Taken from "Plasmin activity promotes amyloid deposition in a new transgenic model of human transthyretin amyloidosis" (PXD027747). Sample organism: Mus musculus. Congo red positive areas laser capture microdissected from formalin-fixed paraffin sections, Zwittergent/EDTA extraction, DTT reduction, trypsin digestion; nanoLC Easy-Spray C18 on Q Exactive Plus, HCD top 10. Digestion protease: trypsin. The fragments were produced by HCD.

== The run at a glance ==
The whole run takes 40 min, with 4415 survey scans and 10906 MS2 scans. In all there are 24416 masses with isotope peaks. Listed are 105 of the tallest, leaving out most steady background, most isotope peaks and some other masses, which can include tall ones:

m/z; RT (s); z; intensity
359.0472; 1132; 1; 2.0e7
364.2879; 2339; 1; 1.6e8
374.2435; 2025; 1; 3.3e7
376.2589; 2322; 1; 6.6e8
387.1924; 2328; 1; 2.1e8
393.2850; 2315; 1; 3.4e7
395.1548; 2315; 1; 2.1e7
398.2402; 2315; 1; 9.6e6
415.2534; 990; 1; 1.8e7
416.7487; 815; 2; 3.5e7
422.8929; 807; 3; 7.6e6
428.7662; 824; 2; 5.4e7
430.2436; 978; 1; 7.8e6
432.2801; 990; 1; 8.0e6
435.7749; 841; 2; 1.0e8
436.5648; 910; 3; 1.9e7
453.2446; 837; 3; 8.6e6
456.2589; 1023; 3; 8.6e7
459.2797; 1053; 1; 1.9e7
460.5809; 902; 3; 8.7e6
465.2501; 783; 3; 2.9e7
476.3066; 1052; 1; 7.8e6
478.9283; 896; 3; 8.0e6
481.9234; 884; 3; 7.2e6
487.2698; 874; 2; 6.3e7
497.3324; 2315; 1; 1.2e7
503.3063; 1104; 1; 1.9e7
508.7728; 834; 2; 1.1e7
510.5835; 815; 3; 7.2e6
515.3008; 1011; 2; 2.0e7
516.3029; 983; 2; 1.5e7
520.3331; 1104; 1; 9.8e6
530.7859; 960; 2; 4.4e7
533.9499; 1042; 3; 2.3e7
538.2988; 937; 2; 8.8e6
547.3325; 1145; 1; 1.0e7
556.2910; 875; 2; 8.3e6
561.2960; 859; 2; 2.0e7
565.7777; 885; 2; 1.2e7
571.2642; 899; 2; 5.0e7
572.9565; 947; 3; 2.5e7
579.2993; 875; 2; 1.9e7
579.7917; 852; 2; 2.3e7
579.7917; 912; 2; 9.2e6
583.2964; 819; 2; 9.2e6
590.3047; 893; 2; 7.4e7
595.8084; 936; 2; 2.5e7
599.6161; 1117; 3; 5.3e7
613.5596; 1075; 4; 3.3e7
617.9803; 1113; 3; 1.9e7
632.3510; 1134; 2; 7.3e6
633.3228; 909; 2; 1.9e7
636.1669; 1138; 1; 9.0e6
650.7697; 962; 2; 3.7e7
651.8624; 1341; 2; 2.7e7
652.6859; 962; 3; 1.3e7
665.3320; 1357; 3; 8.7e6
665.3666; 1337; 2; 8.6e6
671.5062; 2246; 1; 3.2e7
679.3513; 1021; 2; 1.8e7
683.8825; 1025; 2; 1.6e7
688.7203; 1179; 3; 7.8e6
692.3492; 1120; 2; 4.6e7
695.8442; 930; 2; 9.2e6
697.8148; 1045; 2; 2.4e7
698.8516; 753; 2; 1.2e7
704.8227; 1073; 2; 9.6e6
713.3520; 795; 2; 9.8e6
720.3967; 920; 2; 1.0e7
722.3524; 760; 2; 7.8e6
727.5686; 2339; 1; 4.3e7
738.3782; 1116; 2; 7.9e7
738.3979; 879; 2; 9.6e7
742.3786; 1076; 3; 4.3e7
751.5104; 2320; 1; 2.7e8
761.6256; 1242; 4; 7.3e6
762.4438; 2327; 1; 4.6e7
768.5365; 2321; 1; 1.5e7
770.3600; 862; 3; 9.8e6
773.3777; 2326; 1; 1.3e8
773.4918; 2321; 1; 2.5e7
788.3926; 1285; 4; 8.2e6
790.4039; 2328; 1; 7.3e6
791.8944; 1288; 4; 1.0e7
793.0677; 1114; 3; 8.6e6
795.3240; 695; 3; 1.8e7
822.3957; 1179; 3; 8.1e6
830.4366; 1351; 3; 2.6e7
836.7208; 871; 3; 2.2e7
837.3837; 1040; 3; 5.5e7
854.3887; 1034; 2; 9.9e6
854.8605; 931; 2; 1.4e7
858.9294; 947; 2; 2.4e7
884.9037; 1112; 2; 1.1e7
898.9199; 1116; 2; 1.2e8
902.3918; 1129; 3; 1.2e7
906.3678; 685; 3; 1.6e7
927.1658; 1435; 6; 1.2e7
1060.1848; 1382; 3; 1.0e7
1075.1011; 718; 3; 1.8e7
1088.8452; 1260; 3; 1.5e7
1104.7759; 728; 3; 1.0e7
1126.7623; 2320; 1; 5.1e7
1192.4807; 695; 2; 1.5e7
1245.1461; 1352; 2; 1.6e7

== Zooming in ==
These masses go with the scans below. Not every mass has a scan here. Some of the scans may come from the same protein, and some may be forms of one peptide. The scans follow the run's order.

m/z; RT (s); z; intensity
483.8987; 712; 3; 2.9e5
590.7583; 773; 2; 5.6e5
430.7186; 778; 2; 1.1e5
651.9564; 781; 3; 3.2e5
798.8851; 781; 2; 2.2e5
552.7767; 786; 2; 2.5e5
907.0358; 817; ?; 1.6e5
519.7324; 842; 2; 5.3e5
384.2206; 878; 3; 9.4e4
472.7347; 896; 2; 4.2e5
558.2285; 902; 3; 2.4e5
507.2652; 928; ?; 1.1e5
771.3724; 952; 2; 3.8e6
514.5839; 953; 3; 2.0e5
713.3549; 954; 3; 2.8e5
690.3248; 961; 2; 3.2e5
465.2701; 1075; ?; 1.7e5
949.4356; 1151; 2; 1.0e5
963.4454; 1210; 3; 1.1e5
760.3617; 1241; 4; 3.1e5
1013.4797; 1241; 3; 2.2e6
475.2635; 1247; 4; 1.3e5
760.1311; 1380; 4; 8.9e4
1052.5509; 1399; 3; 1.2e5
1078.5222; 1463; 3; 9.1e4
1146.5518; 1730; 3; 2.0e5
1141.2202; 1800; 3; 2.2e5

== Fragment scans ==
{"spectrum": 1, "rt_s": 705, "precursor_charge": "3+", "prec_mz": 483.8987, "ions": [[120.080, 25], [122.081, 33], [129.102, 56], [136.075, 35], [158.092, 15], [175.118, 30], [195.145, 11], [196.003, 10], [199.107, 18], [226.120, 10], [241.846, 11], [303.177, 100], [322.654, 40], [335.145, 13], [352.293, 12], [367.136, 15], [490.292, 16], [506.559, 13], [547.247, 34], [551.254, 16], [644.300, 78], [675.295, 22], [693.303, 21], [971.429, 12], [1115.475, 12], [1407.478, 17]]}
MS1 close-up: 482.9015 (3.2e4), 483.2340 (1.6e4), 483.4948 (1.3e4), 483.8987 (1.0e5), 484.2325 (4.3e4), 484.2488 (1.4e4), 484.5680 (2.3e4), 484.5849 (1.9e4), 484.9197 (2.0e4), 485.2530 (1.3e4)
Suggested sequence: VGTKCCTLPEDQR [0.90]
Source protein: Albumin (Alb, P07724)
Peak annotations:
* 129.10 = a_2
* 158.09 = y_1-NH3
* 175.12 = y_1
* 303.18 = y_2
* 322.65 = y_5^2
* 547.25 = y_4
* 644.30 = y_5
* 675.30 = b_7-H2O
* 693.30 = b_7

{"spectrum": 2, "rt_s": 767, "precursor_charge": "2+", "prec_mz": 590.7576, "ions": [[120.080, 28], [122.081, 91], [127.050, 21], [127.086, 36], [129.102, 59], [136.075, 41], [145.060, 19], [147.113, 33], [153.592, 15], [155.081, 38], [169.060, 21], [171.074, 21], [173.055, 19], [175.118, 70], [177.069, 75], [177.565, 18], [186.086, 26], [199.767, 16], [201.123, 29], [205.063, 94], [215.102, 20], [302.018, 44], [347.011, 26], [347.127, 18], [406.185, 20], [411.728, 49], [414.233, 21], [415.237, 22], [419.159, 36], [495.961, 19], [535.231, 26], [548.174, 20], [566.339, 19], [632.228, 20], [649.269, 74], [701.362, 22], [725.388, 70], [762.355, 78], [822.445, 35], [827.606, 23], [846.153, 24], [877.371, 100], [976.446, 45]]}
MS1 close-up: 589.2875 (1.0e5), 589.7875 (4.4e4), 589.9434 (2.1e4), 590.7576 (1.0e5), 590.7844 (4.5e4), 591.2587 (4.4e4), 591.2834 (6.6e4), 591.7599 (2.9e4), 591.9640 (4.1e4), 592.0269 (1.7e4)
Suggested sequence: TCVDINECQR [0.99]
Source protein: Isoform C of Fibulin-1 (Fbln1, Q08879-2) (or a close relative)
Peak annotations:
* 175.12 = y_1
* 177.07 = a_2
* 205.06 = b_2
* 406.19 = y_3
* 419.16 = b_4
* 535.23 = y_4
* 649.27 = y_5
* 762.36 = y_6
* 877.37 = y_7
* 976.45 = y_8

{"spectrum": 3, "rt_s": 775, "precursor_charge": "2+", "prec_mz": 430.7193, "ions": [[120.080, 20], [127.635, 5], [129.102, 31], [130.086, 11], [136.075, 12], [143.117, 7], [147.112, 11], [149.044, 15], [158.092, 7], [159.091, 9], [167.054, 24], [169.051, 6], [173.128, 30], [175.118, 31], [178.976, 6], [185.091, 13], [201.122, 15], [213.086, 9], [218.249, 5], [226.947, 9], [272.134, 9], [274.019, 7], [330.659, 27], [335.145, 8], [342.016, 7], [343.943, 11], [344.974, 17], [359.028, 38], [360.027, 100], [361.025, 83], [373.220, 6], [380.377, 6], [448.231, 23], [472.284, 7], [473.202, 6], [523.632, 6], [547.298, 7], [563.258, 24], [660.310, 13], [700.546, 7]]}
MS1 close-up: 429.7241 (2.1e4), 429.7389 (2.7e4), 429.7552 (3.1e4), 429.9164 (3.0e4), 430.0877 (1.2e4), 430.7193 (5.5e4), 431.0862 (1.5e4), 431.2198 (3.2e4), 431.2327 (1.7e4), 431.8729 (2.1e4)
Suggested sequence: ISPDLCGR [0.98]
Source protein: Fibrillin-1 (Fbn1, Q61554)
Peak annotations:
* 158.09 = y_1-NH3
* 173.13 = a_2
* 175.12 = y_1
* 201.12 = b_2
* 330.66 = y_6^2
* 335.15 = y_3
* 448.23 = y_4
* 563.26 = y_5
* 660.31 = y_6

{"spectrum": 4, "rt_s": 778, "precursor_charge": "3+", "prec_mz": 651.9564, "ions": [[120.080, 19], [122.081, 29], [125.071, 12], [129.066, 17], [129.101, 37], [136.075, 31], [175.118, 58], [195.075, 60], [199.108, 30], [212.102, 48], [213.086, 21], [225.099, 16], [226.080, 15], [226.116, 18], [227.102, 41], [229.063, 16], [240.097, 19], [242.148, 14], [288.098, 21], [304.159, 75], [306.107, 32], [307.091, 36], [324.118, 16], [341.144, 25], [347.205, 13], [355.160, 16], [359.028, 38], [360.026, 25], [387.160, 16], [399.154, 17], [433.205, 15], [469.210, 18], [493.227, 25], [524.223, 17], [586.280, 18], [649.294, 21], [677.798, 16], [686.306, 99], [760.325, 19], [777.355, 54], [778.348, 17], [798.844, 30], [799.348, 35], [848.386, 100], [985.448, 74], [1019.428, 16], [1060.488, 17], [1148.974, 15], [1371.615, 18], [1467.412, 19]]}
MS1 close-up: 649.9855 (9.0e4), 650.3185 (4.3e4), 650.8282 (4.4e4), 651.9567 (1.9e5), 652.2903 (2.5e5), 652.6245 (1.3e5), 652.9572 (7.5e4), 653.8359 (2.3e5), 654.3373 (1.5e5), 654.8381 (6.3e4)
Suggested sequence: NPEQNPCSVHAQCIEER [0.99]
Source protein: Thrombospondin-4 (Thbs4, Q9Z1T2)
Peak annotations:
* 175.12 = y_1
* 195.08 = b_2-NH3
* 199.11 = int. PE-CO
* 212.10 = b_2
* 227.10 = int. PE
* 288.10 = int. PCS
* 304.16 = y_2
* 324.12 = b_3-NH3
* 341.14 = b_3
* 355.16 = int. PEQ
* 433.21 = y_3
* 469.21 = b_4
* 493.23 = y_8^2
* 524.22 = int. PCSVH
* 586.28 = y_10^2
* 649.29 = y_5
* 677.80 = y_12-NH3^2
* 686.31 = y_12^2
* 760.33 = y_6-NH3
* 777.36 = y_6
* 798.84 = y_14-NH3^2
* 799.35 = y_14-NH3^2 iso1
* 848.39 = y_7
* 985.45 = y_8
* 1371.62 = y_12

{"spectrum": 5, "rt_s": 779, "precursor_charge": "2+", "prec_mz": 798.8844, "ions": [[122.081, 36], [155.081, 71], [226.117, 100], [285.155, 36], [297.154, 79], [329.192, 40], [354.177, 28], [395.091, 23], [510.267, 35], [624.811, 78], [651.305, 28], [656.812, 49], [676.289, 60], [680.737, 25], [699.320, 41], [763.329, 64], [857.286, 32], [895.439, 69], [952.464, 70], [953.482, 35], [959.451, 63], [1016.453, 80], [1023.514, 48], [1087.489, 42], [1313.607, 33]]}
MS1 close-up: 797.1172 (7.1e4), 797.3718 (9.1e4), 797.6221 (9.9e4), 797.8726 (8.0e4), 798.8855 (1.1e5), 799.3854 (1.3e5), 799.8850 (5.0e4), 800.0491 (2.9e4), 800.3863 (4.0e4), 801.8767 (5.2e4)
Suggested sequence: VGQPGAAGPVSPM[+15.9949]CPGR [0.90]
Source protein: Alpha-2-HS-glycoprotein (Ahsg, P29699)
Peak annotations:
* 226.12 = int. PGA
* 285.16 = b_3
* 297.15 = int. PGAA
* 329.19 = y_3
* 354.18 = int. QPGA
* 510.27 = b_6
* 624.81 = y_14-CH4SO^2
* 656.81 = y_14^2
* 676.29 = y_6
* 699.32 = y_7-CH4SO
* 763.33 = y_7
* 895.44 = y_9-CH4SO
* 952.46 = y_10-CH4SO
* 959.45 = y_9
* 1016.45 = y_10
* 1087.49 = y_11

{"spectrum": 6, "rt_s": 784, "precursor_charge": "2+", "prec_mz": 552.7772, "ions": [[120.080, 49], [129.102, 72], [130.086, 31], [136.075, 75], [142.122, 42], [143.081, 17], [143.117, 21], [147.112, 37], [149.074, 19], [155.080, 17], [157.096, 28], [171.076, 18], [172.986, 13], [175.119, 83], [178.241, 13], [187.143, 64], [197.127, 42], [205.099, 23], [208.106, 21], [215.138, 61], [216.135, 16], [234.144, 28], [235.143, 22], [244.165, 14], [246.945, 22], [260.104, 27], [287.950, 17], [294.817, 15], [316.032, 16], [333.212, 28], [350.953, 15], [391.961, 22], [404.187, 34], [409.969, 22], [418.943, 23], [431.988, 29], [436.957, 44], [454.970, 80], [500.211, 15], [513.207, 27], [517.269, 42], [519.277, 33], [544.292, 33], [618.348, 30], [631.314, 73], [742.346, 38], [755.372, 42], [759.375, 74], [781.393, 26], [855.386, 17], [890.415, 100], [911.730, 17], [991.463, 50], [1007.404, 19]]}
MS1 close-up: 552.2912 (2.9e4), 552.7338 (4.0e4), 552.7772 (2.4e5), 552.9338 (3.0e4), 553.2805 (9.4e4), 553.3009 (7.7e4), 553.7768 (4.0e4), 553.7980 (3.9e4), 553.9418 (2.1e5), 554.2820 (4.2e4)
Suggested sequence: ITMQNLNDR [0.50]; or LTMQNLNDR [0.50]
Source protein: Keratin, type I cytoskeletal 13 (Krt13, P08730) (or a close relative), a common contaminant
Peak annotations, assuming the first:
* 175.12 = y_1
* 187.14 = a_2
* 197.13 = b_2-H2O
* 215.14 = b_2
* 404.19 = y_3
* 517.27 = y_4
* 631.31 = y_5
* 742.35 = y_6-NH3
* 759.38 = y_6
* 890.42 = y_7
* 991.46 = y_8

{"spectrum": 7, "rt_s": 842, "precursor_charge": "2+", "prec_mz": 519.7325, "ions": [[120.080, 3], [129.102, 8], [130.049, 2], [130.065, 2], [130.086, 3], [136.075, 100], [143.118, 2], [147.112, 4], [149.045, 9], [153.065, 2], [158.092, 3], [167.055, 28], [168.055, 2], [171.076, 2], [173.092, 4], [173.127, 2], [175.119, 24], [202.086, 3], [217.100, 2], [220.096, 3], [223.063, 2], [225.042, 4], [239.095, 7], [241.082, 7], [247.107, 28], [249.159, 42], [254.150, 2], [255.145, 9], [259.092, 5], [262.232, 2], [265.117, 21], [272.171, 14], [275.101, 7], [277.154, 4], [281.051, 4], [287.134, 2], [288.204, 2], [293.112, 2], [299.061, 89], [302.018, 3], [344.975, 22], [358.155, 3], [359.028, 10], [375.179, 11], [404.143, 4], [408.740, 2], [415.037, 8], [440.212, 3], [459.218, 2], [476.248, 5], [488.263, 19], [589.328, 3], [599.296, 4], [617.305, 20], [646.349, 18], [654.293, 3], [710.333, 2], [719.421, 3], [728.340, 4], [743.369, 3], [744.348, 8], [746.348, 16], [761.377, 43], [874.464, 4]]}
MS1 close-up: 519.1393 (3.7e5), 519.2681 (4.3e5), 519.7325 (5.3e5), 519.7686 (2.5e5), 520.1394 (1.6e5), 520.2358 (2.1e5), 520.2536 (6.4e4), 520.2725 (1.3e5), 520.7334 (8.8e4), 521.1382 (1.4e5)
Suggested sequence: EYEELCPR [0.99]
Source protein: Fibrillin-1 (Fbn1, Q61554)
Peak annotations:
* 136.08 = imm Y
* 158.09 = y_1-NH3
* 175.12 = y_1
* 255.15 = y_2-NH3
* 265.12 = a_2
* 272.17 = y_2
* 275.10 = b_2-H2O
* 293.11 = b_2
* 358.16 = y_3-NH3
* 375.18 = y_3
* 404.14 = b_3-H2O
* 488.26 = y_4
* 599.30 = y_5-H2O
* 617.31 = y_5
* 728.34 = y_6-H2O
* 746.35 = y_6

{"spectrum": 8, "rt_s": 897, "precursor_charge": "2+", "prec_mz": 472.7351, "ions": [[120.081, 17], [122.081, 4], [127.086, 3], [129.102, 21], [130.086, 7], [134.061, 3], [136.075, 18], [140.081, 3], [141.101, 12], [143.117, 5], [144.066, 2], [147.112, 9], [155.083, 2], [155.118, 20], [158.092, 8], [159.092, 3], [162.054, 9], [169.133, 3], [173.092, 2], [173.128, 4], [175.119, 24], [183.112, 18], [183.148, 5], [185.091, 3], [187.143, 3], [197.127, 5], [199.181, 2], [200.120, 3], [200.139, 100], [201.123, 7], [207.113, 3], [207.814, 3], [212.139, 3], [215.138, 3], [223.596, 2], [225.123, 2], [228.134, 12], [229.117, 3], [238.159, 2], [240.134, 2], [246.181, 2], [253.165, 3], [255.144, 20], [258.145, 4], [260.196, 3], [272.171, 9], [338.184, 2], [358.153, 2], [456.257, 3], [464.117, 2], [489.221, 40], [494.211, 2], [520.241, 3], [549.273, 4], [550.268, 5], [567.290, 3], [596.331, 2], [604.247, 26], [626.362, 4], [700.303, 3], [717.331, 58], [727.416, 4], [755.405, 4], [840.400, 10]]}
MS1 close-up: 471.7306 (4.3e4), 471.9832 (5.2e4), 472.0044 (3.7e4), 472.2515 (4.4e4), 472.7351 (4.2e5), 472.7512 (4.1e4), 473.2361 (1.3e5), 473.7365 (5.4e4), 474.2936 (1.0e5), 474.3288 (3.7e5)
Suggested sequence: NILDNCPR [0.98]
Source protein: Thrombospondin-4 (Thbs4, Q9Z1T2)
Peak annotations:
* 158.09 = y_1-NH3
* 175.12 = y_1
* 200.14 = a_2
* 201.12 = int. LD-CO
* 228.13 = b_2
* 229.12 = int. LD
* 255.14 = y_2-NH3
* 272.17 = y_2
* 358.15 = y_3-NH3
* 489.22 = y_4
* 604.25 = y_5
* 700.30 = y_6-NH3
* 717.33 = y_6

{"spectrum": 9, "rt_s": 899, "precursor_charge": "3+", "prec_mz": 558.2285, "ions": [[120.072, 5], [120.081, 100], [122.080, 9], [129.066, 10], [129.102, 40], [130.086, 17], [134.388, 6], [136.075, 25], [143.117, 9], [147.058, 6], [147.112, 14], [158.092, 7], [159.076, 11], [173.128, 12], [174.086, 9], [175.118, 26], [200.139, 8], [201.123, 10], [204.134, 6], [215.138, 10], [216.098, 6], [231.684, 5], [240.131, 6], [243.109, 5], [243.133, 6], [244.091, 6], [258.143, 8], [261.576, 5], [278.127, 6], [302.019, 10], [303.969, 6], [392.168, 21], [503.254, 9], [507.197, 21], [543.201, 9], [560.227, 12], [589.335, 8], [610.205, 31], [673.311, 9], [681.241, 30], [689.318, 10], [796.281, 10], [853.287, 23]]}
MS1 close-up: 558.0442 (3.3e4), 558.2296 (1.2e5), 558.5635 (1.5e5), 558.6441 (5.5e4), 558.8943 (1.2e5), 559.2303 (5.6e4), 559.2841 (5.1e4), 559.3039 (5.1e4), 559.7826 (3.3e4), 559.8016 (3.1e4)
Suggested sequence: NSDKDIFGDACDNCR [0.99]
Source protein: Thrombospondin-4 (Thbs4, Q9Z1T2)
Peak annotations:
* 120.08 = imm F
* 158.09 = y_1-NH3
* 174.09 = a_2
* 175.12 = y_1
* 244.09 = int. GDA
* 278.13 = y_2
* 392.17 = y_3
* 507.20 = y_4
* 543.20 = b_5-NH3
* 560.23 = b_5
* 610.21 = y_5
* 673.31 = b_6
* 681.24 = y_6
* 853.29 = y_8

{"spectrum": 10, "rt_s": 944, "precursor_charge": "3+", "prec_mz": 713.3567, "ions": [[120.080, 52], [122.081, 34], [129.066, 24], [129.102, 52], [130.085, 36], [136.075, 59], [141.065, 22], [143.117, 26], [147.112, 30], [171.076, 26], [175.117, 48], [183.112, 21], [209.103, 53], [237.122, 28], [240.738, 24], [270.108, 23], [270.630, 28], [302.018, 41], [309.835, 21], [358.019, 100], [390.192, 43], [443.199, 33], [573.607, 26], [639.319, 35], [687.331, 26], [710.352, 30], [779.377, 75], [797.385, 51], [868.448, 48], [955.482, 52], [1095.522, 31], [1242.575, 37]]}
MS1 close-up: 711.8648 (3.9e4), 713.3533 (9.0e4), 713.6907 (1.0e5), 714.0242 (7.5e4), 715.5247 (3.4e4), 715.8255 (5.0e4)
Suggested sequence: HAFSPVASVESASGETLHSPK [0.99]
Source protein: Alpha-2-HS-glycoprotein (Ahsg, P29699)
Peak annotations:
* 120.08 = imm F
* 129.10 = y_1-H2O
* 130.09 = y_1-NH3
* 147.11 = y_1
* 209.10 = b_2
* 270.63 = b_5^2
* 390.19 = b_8-H2O^2
* 443.20 = b_4
* 639.32 = b_6
* 710.35 = b_7
* 779.38 = b_16^2
* 797.39 = b_8
* 868.45 = y_8
* 955.48 = y_9
* 1095.52 = y_11-H2O
* 1242.58 = y_12

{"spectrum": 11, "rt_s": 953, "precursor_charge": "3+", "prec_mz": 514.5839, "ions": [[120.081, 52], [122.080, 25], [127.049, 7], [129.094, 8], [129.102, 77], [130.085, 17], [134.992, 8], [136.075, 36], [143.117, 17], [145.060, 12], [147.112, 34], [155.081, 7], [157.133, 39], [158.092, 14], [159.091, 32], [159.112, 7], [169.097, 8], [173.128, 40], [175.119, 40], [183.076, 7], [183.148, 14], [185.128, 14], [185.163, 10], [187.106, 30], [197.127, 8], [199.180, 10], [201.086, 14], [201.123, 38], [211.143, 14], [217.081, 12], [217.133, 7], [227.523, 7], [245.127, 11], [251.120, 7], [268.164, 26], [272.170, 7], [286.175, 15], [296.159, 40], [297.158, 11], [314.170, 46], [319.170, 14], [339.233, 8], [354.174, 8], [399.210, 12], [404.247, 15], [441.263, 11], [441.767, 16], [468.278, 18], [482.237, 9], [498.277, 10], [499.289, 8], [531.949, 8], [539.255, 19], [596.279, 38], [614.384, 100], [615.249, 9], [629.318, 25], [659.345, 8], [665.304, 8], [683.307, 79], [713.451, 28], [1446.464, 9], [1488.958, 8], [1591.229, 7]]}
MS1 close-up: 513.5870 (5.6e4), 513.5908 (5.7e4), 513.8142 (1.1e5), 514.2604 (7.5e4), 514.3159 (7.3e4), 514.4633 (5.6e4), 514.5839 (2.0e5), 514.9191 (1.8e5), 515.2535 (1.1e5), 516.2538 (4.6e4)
Suggested sequence: ISIGGGSCAISGGYGSR [0.90]
Source protein: Keratin, type II cytoskeletal 6A (KRT6A, P02538, Homo sapiens) (or a close relative), a common contaminant
Peak annotations:
* 136.08 = imm Y
* 158.09 = y_1-NH3
* 173.13 = a_2
* 175.12 = y_1
* 201.12 = b_2
* 245.13 = y_2-NH3
* 319.17 = y_3
* 482.24 = y_4
* 539.26 = y_5
* 596.28 = y_6
* 665.30 = y_7-H2O
* 683.31 = y_7

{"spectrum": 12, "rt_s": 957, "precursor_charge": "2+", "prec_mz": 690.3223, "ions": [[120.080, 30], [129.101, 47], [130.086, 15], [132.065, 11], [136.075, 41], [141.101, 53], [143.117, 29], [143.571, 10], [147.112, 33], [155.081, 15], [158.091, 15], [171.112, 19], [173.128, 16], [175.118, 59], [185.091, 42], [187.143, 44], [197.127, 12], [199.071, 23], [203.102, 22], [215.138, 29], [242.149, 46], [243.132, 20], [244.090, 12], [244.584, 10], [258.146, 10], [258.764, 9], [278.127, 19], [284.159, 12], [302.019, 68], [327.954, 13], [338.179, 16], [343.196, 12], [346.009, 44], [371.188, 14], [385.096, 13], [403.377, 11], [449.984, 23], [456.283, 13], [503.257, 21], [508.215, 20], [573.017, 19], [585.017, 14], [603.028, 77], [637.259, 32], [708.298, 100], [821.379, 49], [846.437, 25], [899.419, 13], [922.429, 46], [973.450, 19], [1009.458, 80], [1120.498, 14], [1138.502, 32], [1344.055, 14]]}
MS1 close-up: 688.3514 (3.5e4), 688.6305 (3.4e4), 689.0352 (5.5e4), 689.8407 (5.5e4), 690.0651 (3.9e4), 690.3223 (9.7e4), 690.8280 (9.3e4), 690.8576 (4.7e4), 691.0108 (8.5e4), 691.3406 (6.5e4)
Suggested sequence: AGLESTLAETECR [0.99]
Source protein: Keratin, type I cytoskeletal 13 (Krt13, P08730) (or a close relative), a common contaminant
Peak annotations:
* 158.09 = y_1-NH3
* 175.12 = y_1
* 242.15 = b_3
* 278.13 = y_2
* 343.20 = a_4
* 371.19 = b_4
* 508.22 = y_4
* 637.26 = y_5
* 708.30 = y_6
* 821.38 = y_7
* 922.43 = y_8
* 1009.46 = y_9
* 1120.50 = y_10-H2O
* 1138.50 = y_10

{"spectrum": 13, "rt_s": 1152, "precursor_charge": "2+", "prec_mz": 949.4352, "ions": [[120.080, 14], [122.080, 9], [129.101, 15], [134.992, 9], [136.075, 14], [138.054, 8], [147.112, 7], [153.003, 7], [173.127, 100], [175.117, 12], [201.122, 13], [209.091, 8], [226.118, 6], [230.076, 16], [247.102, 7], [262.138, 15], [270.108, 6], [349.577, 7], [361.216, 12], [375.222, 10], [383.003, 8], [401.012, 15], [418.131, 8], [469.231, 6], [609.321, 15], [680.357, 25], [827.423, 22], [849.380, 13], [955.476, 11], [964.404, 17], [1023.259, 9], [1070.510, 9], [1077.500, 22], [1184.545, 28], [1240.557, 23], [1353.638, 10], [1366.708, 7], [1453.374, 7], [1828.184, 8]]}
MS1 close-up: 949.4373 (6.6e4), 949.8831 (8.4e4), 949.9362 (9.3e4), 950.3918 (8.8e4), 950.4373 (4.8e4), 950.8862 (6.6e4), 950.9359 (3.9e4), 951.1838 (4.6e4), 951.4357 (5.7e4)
Suggested sequence: GDGSVELYLDCAQADSVR [0.90]
Source protein: Thrombospondin-4 (Thbs4, Q9Z1T2)
Peak annotations:
* 136.08 = imm Y
* 175.12 = y_1
* 230.08 = b_3
* 361.22 = y_3
* 849.38 = y_8
* 964.40 = y_9
* 1077.50 = y_10
* 1240.56 = y_11
* 1353.64 = y_12

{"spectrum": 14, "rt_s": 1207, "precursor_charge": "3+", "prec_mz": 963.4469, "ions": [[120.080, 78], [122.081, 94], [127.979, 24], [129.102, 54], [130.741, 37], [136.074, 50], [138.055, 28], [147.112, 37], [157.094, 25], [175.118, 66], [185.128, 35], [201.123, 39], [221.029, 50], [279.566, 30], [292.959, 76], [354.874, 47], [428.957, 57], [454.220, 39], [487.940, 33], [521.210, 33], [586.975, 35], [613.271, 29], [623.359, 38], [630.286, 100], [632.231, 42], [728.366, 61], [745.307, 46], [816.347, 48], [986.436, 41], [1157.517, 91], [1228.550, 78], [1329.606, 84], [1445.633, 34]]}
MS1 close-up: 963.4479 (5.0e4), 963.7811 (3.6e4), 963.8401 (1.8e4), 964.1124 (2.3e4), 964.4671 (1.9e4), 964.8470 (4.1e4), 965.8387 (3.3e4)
Suggested sequence: MGPSSAVP[+15.9949]GDSMQLAITAGNEEGFFTTR at M+1 [0.80]; or MGPSSAVPGDSM[+15.9949]QLAITAGNEEGFFTTR at M+1 [0.10]
Source protein: Isoform C of Fibulin-1 (Fbln1, Q08879-2)
Peak annotations, assuming the first:
* 120.08 = imm F
* 175.12 = y_1
* 630.29 = b_7
* 632.23 = int. P[+15.9949]GDSMQ
* 728.37 = y_6
* 1157.52 = y_10
* 1228.55 = y_11
* 1329.61 = y_12
* 1445.63 = b_15

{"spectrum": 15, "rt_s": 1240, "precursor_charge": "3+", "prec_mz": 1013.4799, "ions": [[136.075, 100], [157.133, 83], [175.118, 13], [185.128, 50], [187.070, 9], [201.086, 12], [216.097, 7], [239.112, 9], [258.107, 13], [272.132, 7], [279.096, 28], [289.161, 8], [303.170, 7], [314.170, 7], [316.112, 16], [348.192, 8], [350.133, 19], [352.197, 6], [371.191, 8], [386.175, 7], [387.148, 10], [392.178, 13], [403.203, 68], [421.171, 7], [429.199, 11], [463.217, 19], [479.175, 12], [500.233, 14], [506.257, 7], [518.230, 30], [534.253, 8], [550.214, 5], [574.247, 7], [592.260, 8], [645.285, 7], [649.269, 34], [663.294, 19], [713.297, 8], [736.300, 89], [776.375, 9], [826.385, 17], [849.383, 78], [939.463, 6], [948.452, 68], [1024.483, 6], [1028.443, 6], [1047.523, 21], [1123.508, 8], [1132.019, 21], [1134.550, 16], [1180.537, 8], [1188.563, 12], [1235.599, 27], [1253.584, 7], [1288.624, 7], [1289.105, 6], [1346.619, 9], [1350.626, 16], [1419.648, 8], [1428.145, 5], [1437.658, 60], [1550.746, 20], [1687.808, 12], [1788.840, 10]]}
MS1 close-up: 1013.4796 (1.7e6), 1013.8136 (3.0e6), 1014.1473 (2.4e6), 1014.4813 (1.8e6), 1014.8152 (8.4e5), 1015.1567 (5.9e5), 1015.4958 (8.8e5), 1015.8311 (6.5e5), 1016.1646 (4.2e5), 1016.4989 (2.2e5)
Suggested sequence: ALYDAELSQMQTHISDTSVVLSMDNNR [0.99]
Source protein: Keratin, type II cytoskeletal 6A (KRT6A, P02538, Homo sapiens) (or a close relative), a common contaminant
Peak annotations:
* 136.08 = imm Y
* 157.13 = a_2
* 175.12 = y_1
* 185.13 = b_2
* 187.07 = int. DA
* 201.09 = int. AE
* 216.10 = int. SQ
* 239.11 = int. TH
* 272.13 = y_2-NH3
* 279.10 = int. YD
* 289.16 = y_2
* 314.17 = int. AEL
* 316.11 = int. DAE
* 348.19 = b_3
* 350.13 = int. YDA
* 352.20 = int. THI
* 386.18 = y_3-NH3
* 392.18 = int. LYD
* 403.20 = y_3
* 429.20 = int. DAEL
* 463.22 = b_4
* 479.18 = int. YDAE
* 506.26 = a_5
* 518.23 = y_4
* 534.25 = b_5
* 645.29 = b_6-H2O
* 649.27 = y_5
* 663.29 = b_6
* 736.30 = y_6
* 776.38 = b_7
* 849.38 = y_7
* 948.45 = y_8
* 1024.48 = y_18^2
* 1047.52 = y_9
* 1123.51 = y_20-NH3^2
* 1132.02 = y_20^2
* 1134.55 = y_10
* 1188.56 = y_21^2
* 1235.60 = y_11
* 1350.63 = y_12
* 1419.65 = y_13-H2O
* 1437.66 = y_13
* 1550.75 = y_14
* 1687.81 = y_15
* 1788.84 = y_16

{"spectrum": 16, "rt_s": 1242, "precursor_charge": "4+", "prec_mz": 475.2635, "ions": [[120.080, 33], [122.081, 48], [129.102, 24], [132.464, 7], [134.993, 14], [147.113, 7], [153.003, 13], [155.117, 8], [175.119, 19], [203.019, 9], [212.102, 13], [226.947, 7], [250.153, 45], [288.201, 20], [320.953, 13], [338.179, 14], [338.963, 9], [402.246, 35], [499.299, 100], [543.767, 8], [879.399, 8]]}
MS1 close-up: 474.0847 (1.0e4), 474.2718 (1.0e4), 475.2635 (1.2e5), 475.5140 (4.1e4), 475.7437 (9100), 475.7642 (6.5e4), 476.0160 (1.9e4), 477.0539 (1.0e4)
Suggested sequence: SLHTLFGDKLCAIPNLR [0.90]
Source protein: Albumin (Alb, P07724)
Peak annotations:
* 120.08 = imm F
* 175.12 = y_1
* 212.10 = int. PN
* 250.15 = y_4^2
* 288.20 = y_2
* 338.18 = b_3
* 402.25 = y_3
* 499.30 = y_4

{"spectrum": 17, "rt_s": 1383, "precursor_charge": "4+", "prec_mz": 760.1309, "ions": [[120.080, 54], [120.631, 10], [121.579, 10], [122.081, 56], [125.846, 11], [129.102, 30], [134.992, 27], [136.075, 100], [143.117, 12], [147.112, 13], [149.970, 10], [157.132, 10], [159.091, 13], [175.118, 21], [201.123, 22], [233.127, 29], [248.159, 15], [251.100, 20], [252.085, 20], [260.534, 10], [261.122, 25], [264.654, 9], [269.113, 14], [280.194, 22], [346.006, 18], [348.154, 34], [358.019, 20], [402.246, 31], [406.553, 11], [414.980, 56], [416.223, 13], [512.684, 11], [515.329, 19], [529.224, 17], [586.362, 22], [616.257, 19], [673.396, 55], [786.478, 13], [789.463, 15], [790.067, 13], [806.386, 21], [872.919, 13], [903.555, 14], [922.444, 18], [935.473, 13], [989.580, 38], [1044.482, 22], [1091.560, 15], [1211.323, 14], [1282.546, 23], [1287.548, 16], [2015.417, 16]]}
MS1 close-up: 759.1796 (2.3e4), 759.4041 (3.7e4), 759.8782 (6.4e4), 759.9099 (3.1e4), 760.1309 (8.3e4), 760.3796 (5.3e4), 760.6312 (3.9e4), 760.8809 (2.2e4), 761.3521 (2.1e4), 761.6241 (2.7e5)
Suggested sequence: VGTKCCTLPEDQRLPCVEDYLSAILNR at M+1 [0.90]
Source protein: Albumin (Alb, P07724)
Peak annotations:
* 129.10 = a_2
* 136.08 = imm Y
* 175.12 = y_1
* 402.25 = y_3
* 515.33 = y_4
* 586.36 = y_5
* 673.40 = y_6
* 786.48 = y_7
* 806.39 = b_8
* 872.92 = b_16^2
* 922.44 = b_17^2
* 1044.48 = b_19^2

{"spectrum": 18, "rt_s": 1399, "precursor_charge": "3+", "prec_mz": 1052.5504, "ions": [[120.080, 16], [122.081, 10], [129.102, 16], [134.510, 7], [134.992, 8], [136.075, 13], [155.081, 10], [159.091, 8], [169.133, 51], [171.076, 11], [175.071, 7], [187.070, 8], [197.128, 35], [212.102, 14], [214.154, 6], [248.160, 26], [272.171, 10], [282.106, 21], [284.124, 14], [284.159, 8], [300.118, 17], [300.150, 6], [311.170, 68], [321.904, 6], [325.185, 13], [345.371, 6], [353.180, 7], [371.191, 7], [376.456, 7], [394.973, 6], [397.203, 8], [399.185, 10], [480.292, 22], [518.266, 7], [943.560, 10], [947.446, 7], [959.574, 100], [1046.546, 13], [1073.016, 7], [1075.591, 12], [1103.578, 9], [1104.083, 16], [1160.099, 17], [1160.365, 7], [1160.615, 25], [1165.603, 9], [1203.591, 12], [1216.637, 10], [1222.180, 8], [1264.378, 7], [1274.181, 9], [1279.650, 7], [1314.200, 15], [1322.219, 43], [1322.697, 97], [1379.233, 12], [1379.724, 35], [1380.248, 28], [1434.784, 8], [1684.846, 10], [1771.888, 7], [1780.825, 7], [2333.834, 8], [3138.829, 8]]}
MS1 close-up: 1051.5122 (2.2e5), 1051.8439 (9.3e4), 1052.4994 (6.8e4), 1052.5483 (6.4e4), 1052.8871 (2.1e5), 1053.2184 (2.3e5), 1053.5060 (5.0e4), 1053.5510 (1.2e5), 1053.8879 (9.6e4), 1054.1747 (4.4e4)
Suggested sequence: DSPVNPNILNWQALNYEIN[+0.9840]GYVVIRPR [0.90]
Source protein: Serum amyloid P-component (Apcs, P12246)
Peak annotations:
* 136.08 = imm Y
* 159.09 = imm W
* 175.07 = a_2
* 272.17 = y_2
* 282.11 = b_3-H2O
* 284.16 = int. SPV
* 300.12 = b_3
* 311.17 = int. PVN
* 325.19 = int. PNI
* 371.19 = a_4
* 399.19 = b_4
* 480.29 = y_8^2
* 959.57 = y_8
* 1046.55 = y_17^2
* 1103.58 = y_18^2
* 1104.08 = y_18^2 iso1
* 1160.10 = y_19^2
* 1216.64 = y_20^2
* 1322.22 = y_22^2
* 1379.23 = y_23^2
* 1379.72 = y_23^2 iso1

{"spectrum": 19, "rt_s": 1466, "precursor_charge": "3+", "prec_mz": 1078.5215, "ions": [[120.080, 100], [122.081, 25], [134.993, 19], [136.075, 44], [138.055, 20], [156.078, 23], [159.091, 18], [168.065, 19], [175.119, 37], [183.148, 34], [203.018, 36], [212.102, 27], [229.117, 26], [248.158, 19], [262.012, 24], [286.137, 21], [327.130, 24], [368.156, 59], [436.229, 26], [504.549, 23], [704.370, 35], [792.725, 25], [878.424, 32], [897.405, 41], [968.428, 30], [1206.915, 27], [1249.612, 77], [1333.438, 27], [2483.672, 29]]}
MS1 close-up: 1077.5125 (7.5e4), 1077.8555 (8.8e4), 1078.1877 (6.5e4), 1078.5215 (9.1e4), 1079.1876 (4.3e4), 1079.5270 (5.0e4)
Suggested sequence: GSLFQVASLQDCFLQQSEPLAATSTGDFNR at M+3 [0.55]
Source protein: Thrombospondin-4 (Thbs4, Q9Z1T2), if the peptide is right
Peak annotations:
* 120.08 = imm F
* 175.12 = y_1
* 436.23 = y_3
* 897.41 = y_8

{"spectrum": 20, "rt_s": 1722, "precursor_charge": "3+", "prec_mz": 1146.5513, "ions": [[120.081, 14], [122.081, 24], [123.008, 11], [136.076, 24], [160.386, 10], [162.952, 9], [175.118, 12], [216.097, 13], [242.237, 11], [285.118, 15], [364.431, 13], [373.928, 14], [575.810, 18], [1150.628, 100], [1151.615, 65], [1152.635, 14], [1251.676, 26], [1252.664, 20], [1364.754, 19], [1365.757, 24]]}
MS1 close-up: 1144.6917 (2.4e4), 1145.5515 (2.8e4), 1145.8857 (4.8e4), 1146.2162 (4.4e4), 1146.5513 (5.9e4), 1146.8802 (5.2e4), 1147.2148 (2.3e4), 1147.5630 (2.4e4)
Suggested sequence: SQSFVGEFSDLYM[+15.9949]WDYVLTPQDILFVYR at M+3 [0.55]
Source protein: Serum amyloid P-component (Apcs, P12246), if the peptide is right
Peak annotations:
* 120.08 = imm F
* 136.08 = imm Y
* 175.12 = y_1
* 216.10 = b_2
* 285.12 = b_3-H2O
* 575.81 = y_9^2
* 1150.63 = y_9
* 1251.68 = y_10
* 1364.75 = y_11
* 1365.76 = y_11 iso1

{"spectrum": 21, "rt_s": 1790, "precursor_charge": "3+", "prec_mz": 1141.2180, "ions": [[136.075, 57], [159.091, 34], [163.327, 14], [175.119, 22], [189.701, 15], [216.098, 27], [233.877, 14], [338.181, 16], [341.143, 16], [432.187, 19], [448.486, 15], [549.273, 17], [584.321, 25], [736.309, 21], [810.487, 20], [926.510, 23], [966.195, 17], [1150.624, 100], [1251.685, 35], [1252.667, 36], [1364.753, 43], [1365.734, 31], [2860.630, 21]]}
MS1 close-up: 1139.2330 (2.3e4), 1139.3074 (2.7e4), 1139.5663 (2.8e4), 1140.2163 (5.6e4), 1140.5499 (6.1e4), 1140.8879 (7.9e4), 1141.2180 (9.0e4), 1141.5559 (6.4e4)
Suggested sequence: SQSFVGEFSDLYMWDYVLTPQDILFVYR at M+3 [0.90]
Source protein: Serum amyloid P-component (Apcs, P12246)
Peak annotations:
* 136.08 = imm Y
* 159.09 = imm W
* 175.12 = y_1
* 216.10 = b_2
* 338.18 = y_2
* 341.14 = int. PQD
* 432.19 = b_4-H2O
* 549.27 = b_5
* 584.32 = y_4
* 810.49 = y_6
* 1150.62 = y_9
* 1251.69 = y_10
* 1364.75 = y_11

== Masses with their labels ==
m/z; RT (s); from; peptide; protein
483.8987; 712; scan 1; VGTKCCTLPEDQR; Alb
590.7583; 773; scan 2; TCVDINECQR; Fbln1 (or a close relative)
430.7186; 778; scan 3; ISPDLCGR; Fbn1
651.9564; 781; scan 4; NPEQNPCSVHAQCIEER; Thbs4
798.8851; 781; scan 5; VGQPGAAGPVSPM[+15.9949]CPGR; Ahsg
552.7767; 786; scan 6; ITMQNLNDR (I or L uncertain); Krt13 (or a close relative), a contaminant
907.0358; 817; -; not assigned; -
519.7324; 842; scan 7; EYEELCPR; Fbn1
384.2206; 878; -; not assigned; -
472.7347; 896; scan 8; NILDNCPR; Thbs4
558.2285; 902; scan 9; NSDKDIFGDACDNCR; Thbs4
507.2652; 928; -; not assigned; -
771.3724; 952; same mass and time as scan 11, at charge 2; ISIGGGSCAISGGYGSR; KRT6A of Homo sapiens (or a close relative), a contaminant
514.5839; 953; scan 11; ISIGGGSCAISGGYGSR; KRT6A of Homo sapiens (or a close relative), a contaminant
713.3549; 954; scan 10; HAFSPVASVESASGETLHSPK; Ahsg
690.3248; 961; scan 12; AGLESTLAETECR; Krt13 (or a close relative), a contaminant
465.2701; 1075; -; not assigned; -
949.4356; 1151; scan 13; GDGSVELYLDCAQADSVR; Thbs4
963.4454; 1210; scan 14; MGPSSAVP[+15.9949]GDSMQLAITAGNEEGFFTTR at M+1 (site uncertain); Fbln1
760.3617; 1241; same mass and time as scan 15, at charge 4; ALYDAELSQMQTHISDTSVVLSMDNNR; KRT6A of Homo sapiens (or a close relative), a contaminant
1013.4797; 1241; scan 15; ALYDAELSQMQTHISDTSVVLSMDNNR; KRT6A of Homo sapiens (or a close relative), a contaminant
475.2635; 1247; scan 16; SLHTLFGDKLCAIPNLR; Alb
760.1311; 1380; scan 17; VGTKCCTLPEDQRLPCVEDYLSAILNR at M+1; Alb
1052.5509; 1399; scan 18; DSPVNPNILNWQALNYEIN[+0.9840]GYVVIRPR; Apcs
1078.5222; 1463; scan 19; GSLFQVASLQDCFLQQSEPLAATSTGDFNR at M+3 (uncertain); Thbs4, if the peptide is right
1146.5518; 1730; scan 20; SQSFVGEFSDLYM[+15.9949]WDYVLTPQDILFVYR at M+3 (uncertain); Apcs, if the peptide is right
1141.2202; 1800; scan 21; SQSFVGEFSDLYMWDYVLTPQDILFVYR at M+3; Apcs

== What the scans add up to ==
- Scans 1, 16 and 17: 3 peptides of Albumin (Alb, P07724). These scans cover residues 89-105 and 457-483 of its 608 residues.
- Scans 2 and 14: 2 peptides of Isoform C of Fibulin-1 (Fbln1, Q08879-2). These scans cover residues 398-407 and 608-635 of its 685 residues. 1 of the peptides could also come from a close relative.
- Scans 3 and 7: 2 peptides of Fibrillin-1 (Fbn1, Q61554). These scans cover residues 1005-1012 and 1078-1085 of its 2873 residues.
- Scans 4, 8, 9 and 13: 4 peptides of Thrombospondin-4 (Thbs4, Q9Z1T2). These scans cover residues 139-156, 428-444, 535-549 and 579-586 of its 963 residues. Scan 19 may belong here too.
- Scans 5 and 10: 2 peptides of Alpha-2-HS-glycoprotein (Ahsg, P29699). These scans cover residues 302-339 of its 345 residues.
- Scans 6 and 12: 2 peptides of Keratin, type I cytoskeletal 13 (Krt13, P08730), a common contaminant. These scans cover residues 98-106 and 335-347 of its 437 residues. 1 of the peptides could also come from a close relative.
- Scans 11 and 15: 2 peptides of Keratin, type II cytoskeletal 6A (KRT6A, P02538, Homo sapiens), a common contaminant. These scans cover residues 70-86 and 300-326 of its 564 residues.
- Scans 18 and 21: 2 peptides of Serum amyloid P-component (Apcs, P12246). These scans cover residues 167-221 of its 224 residues. Scan 20 may belong here too.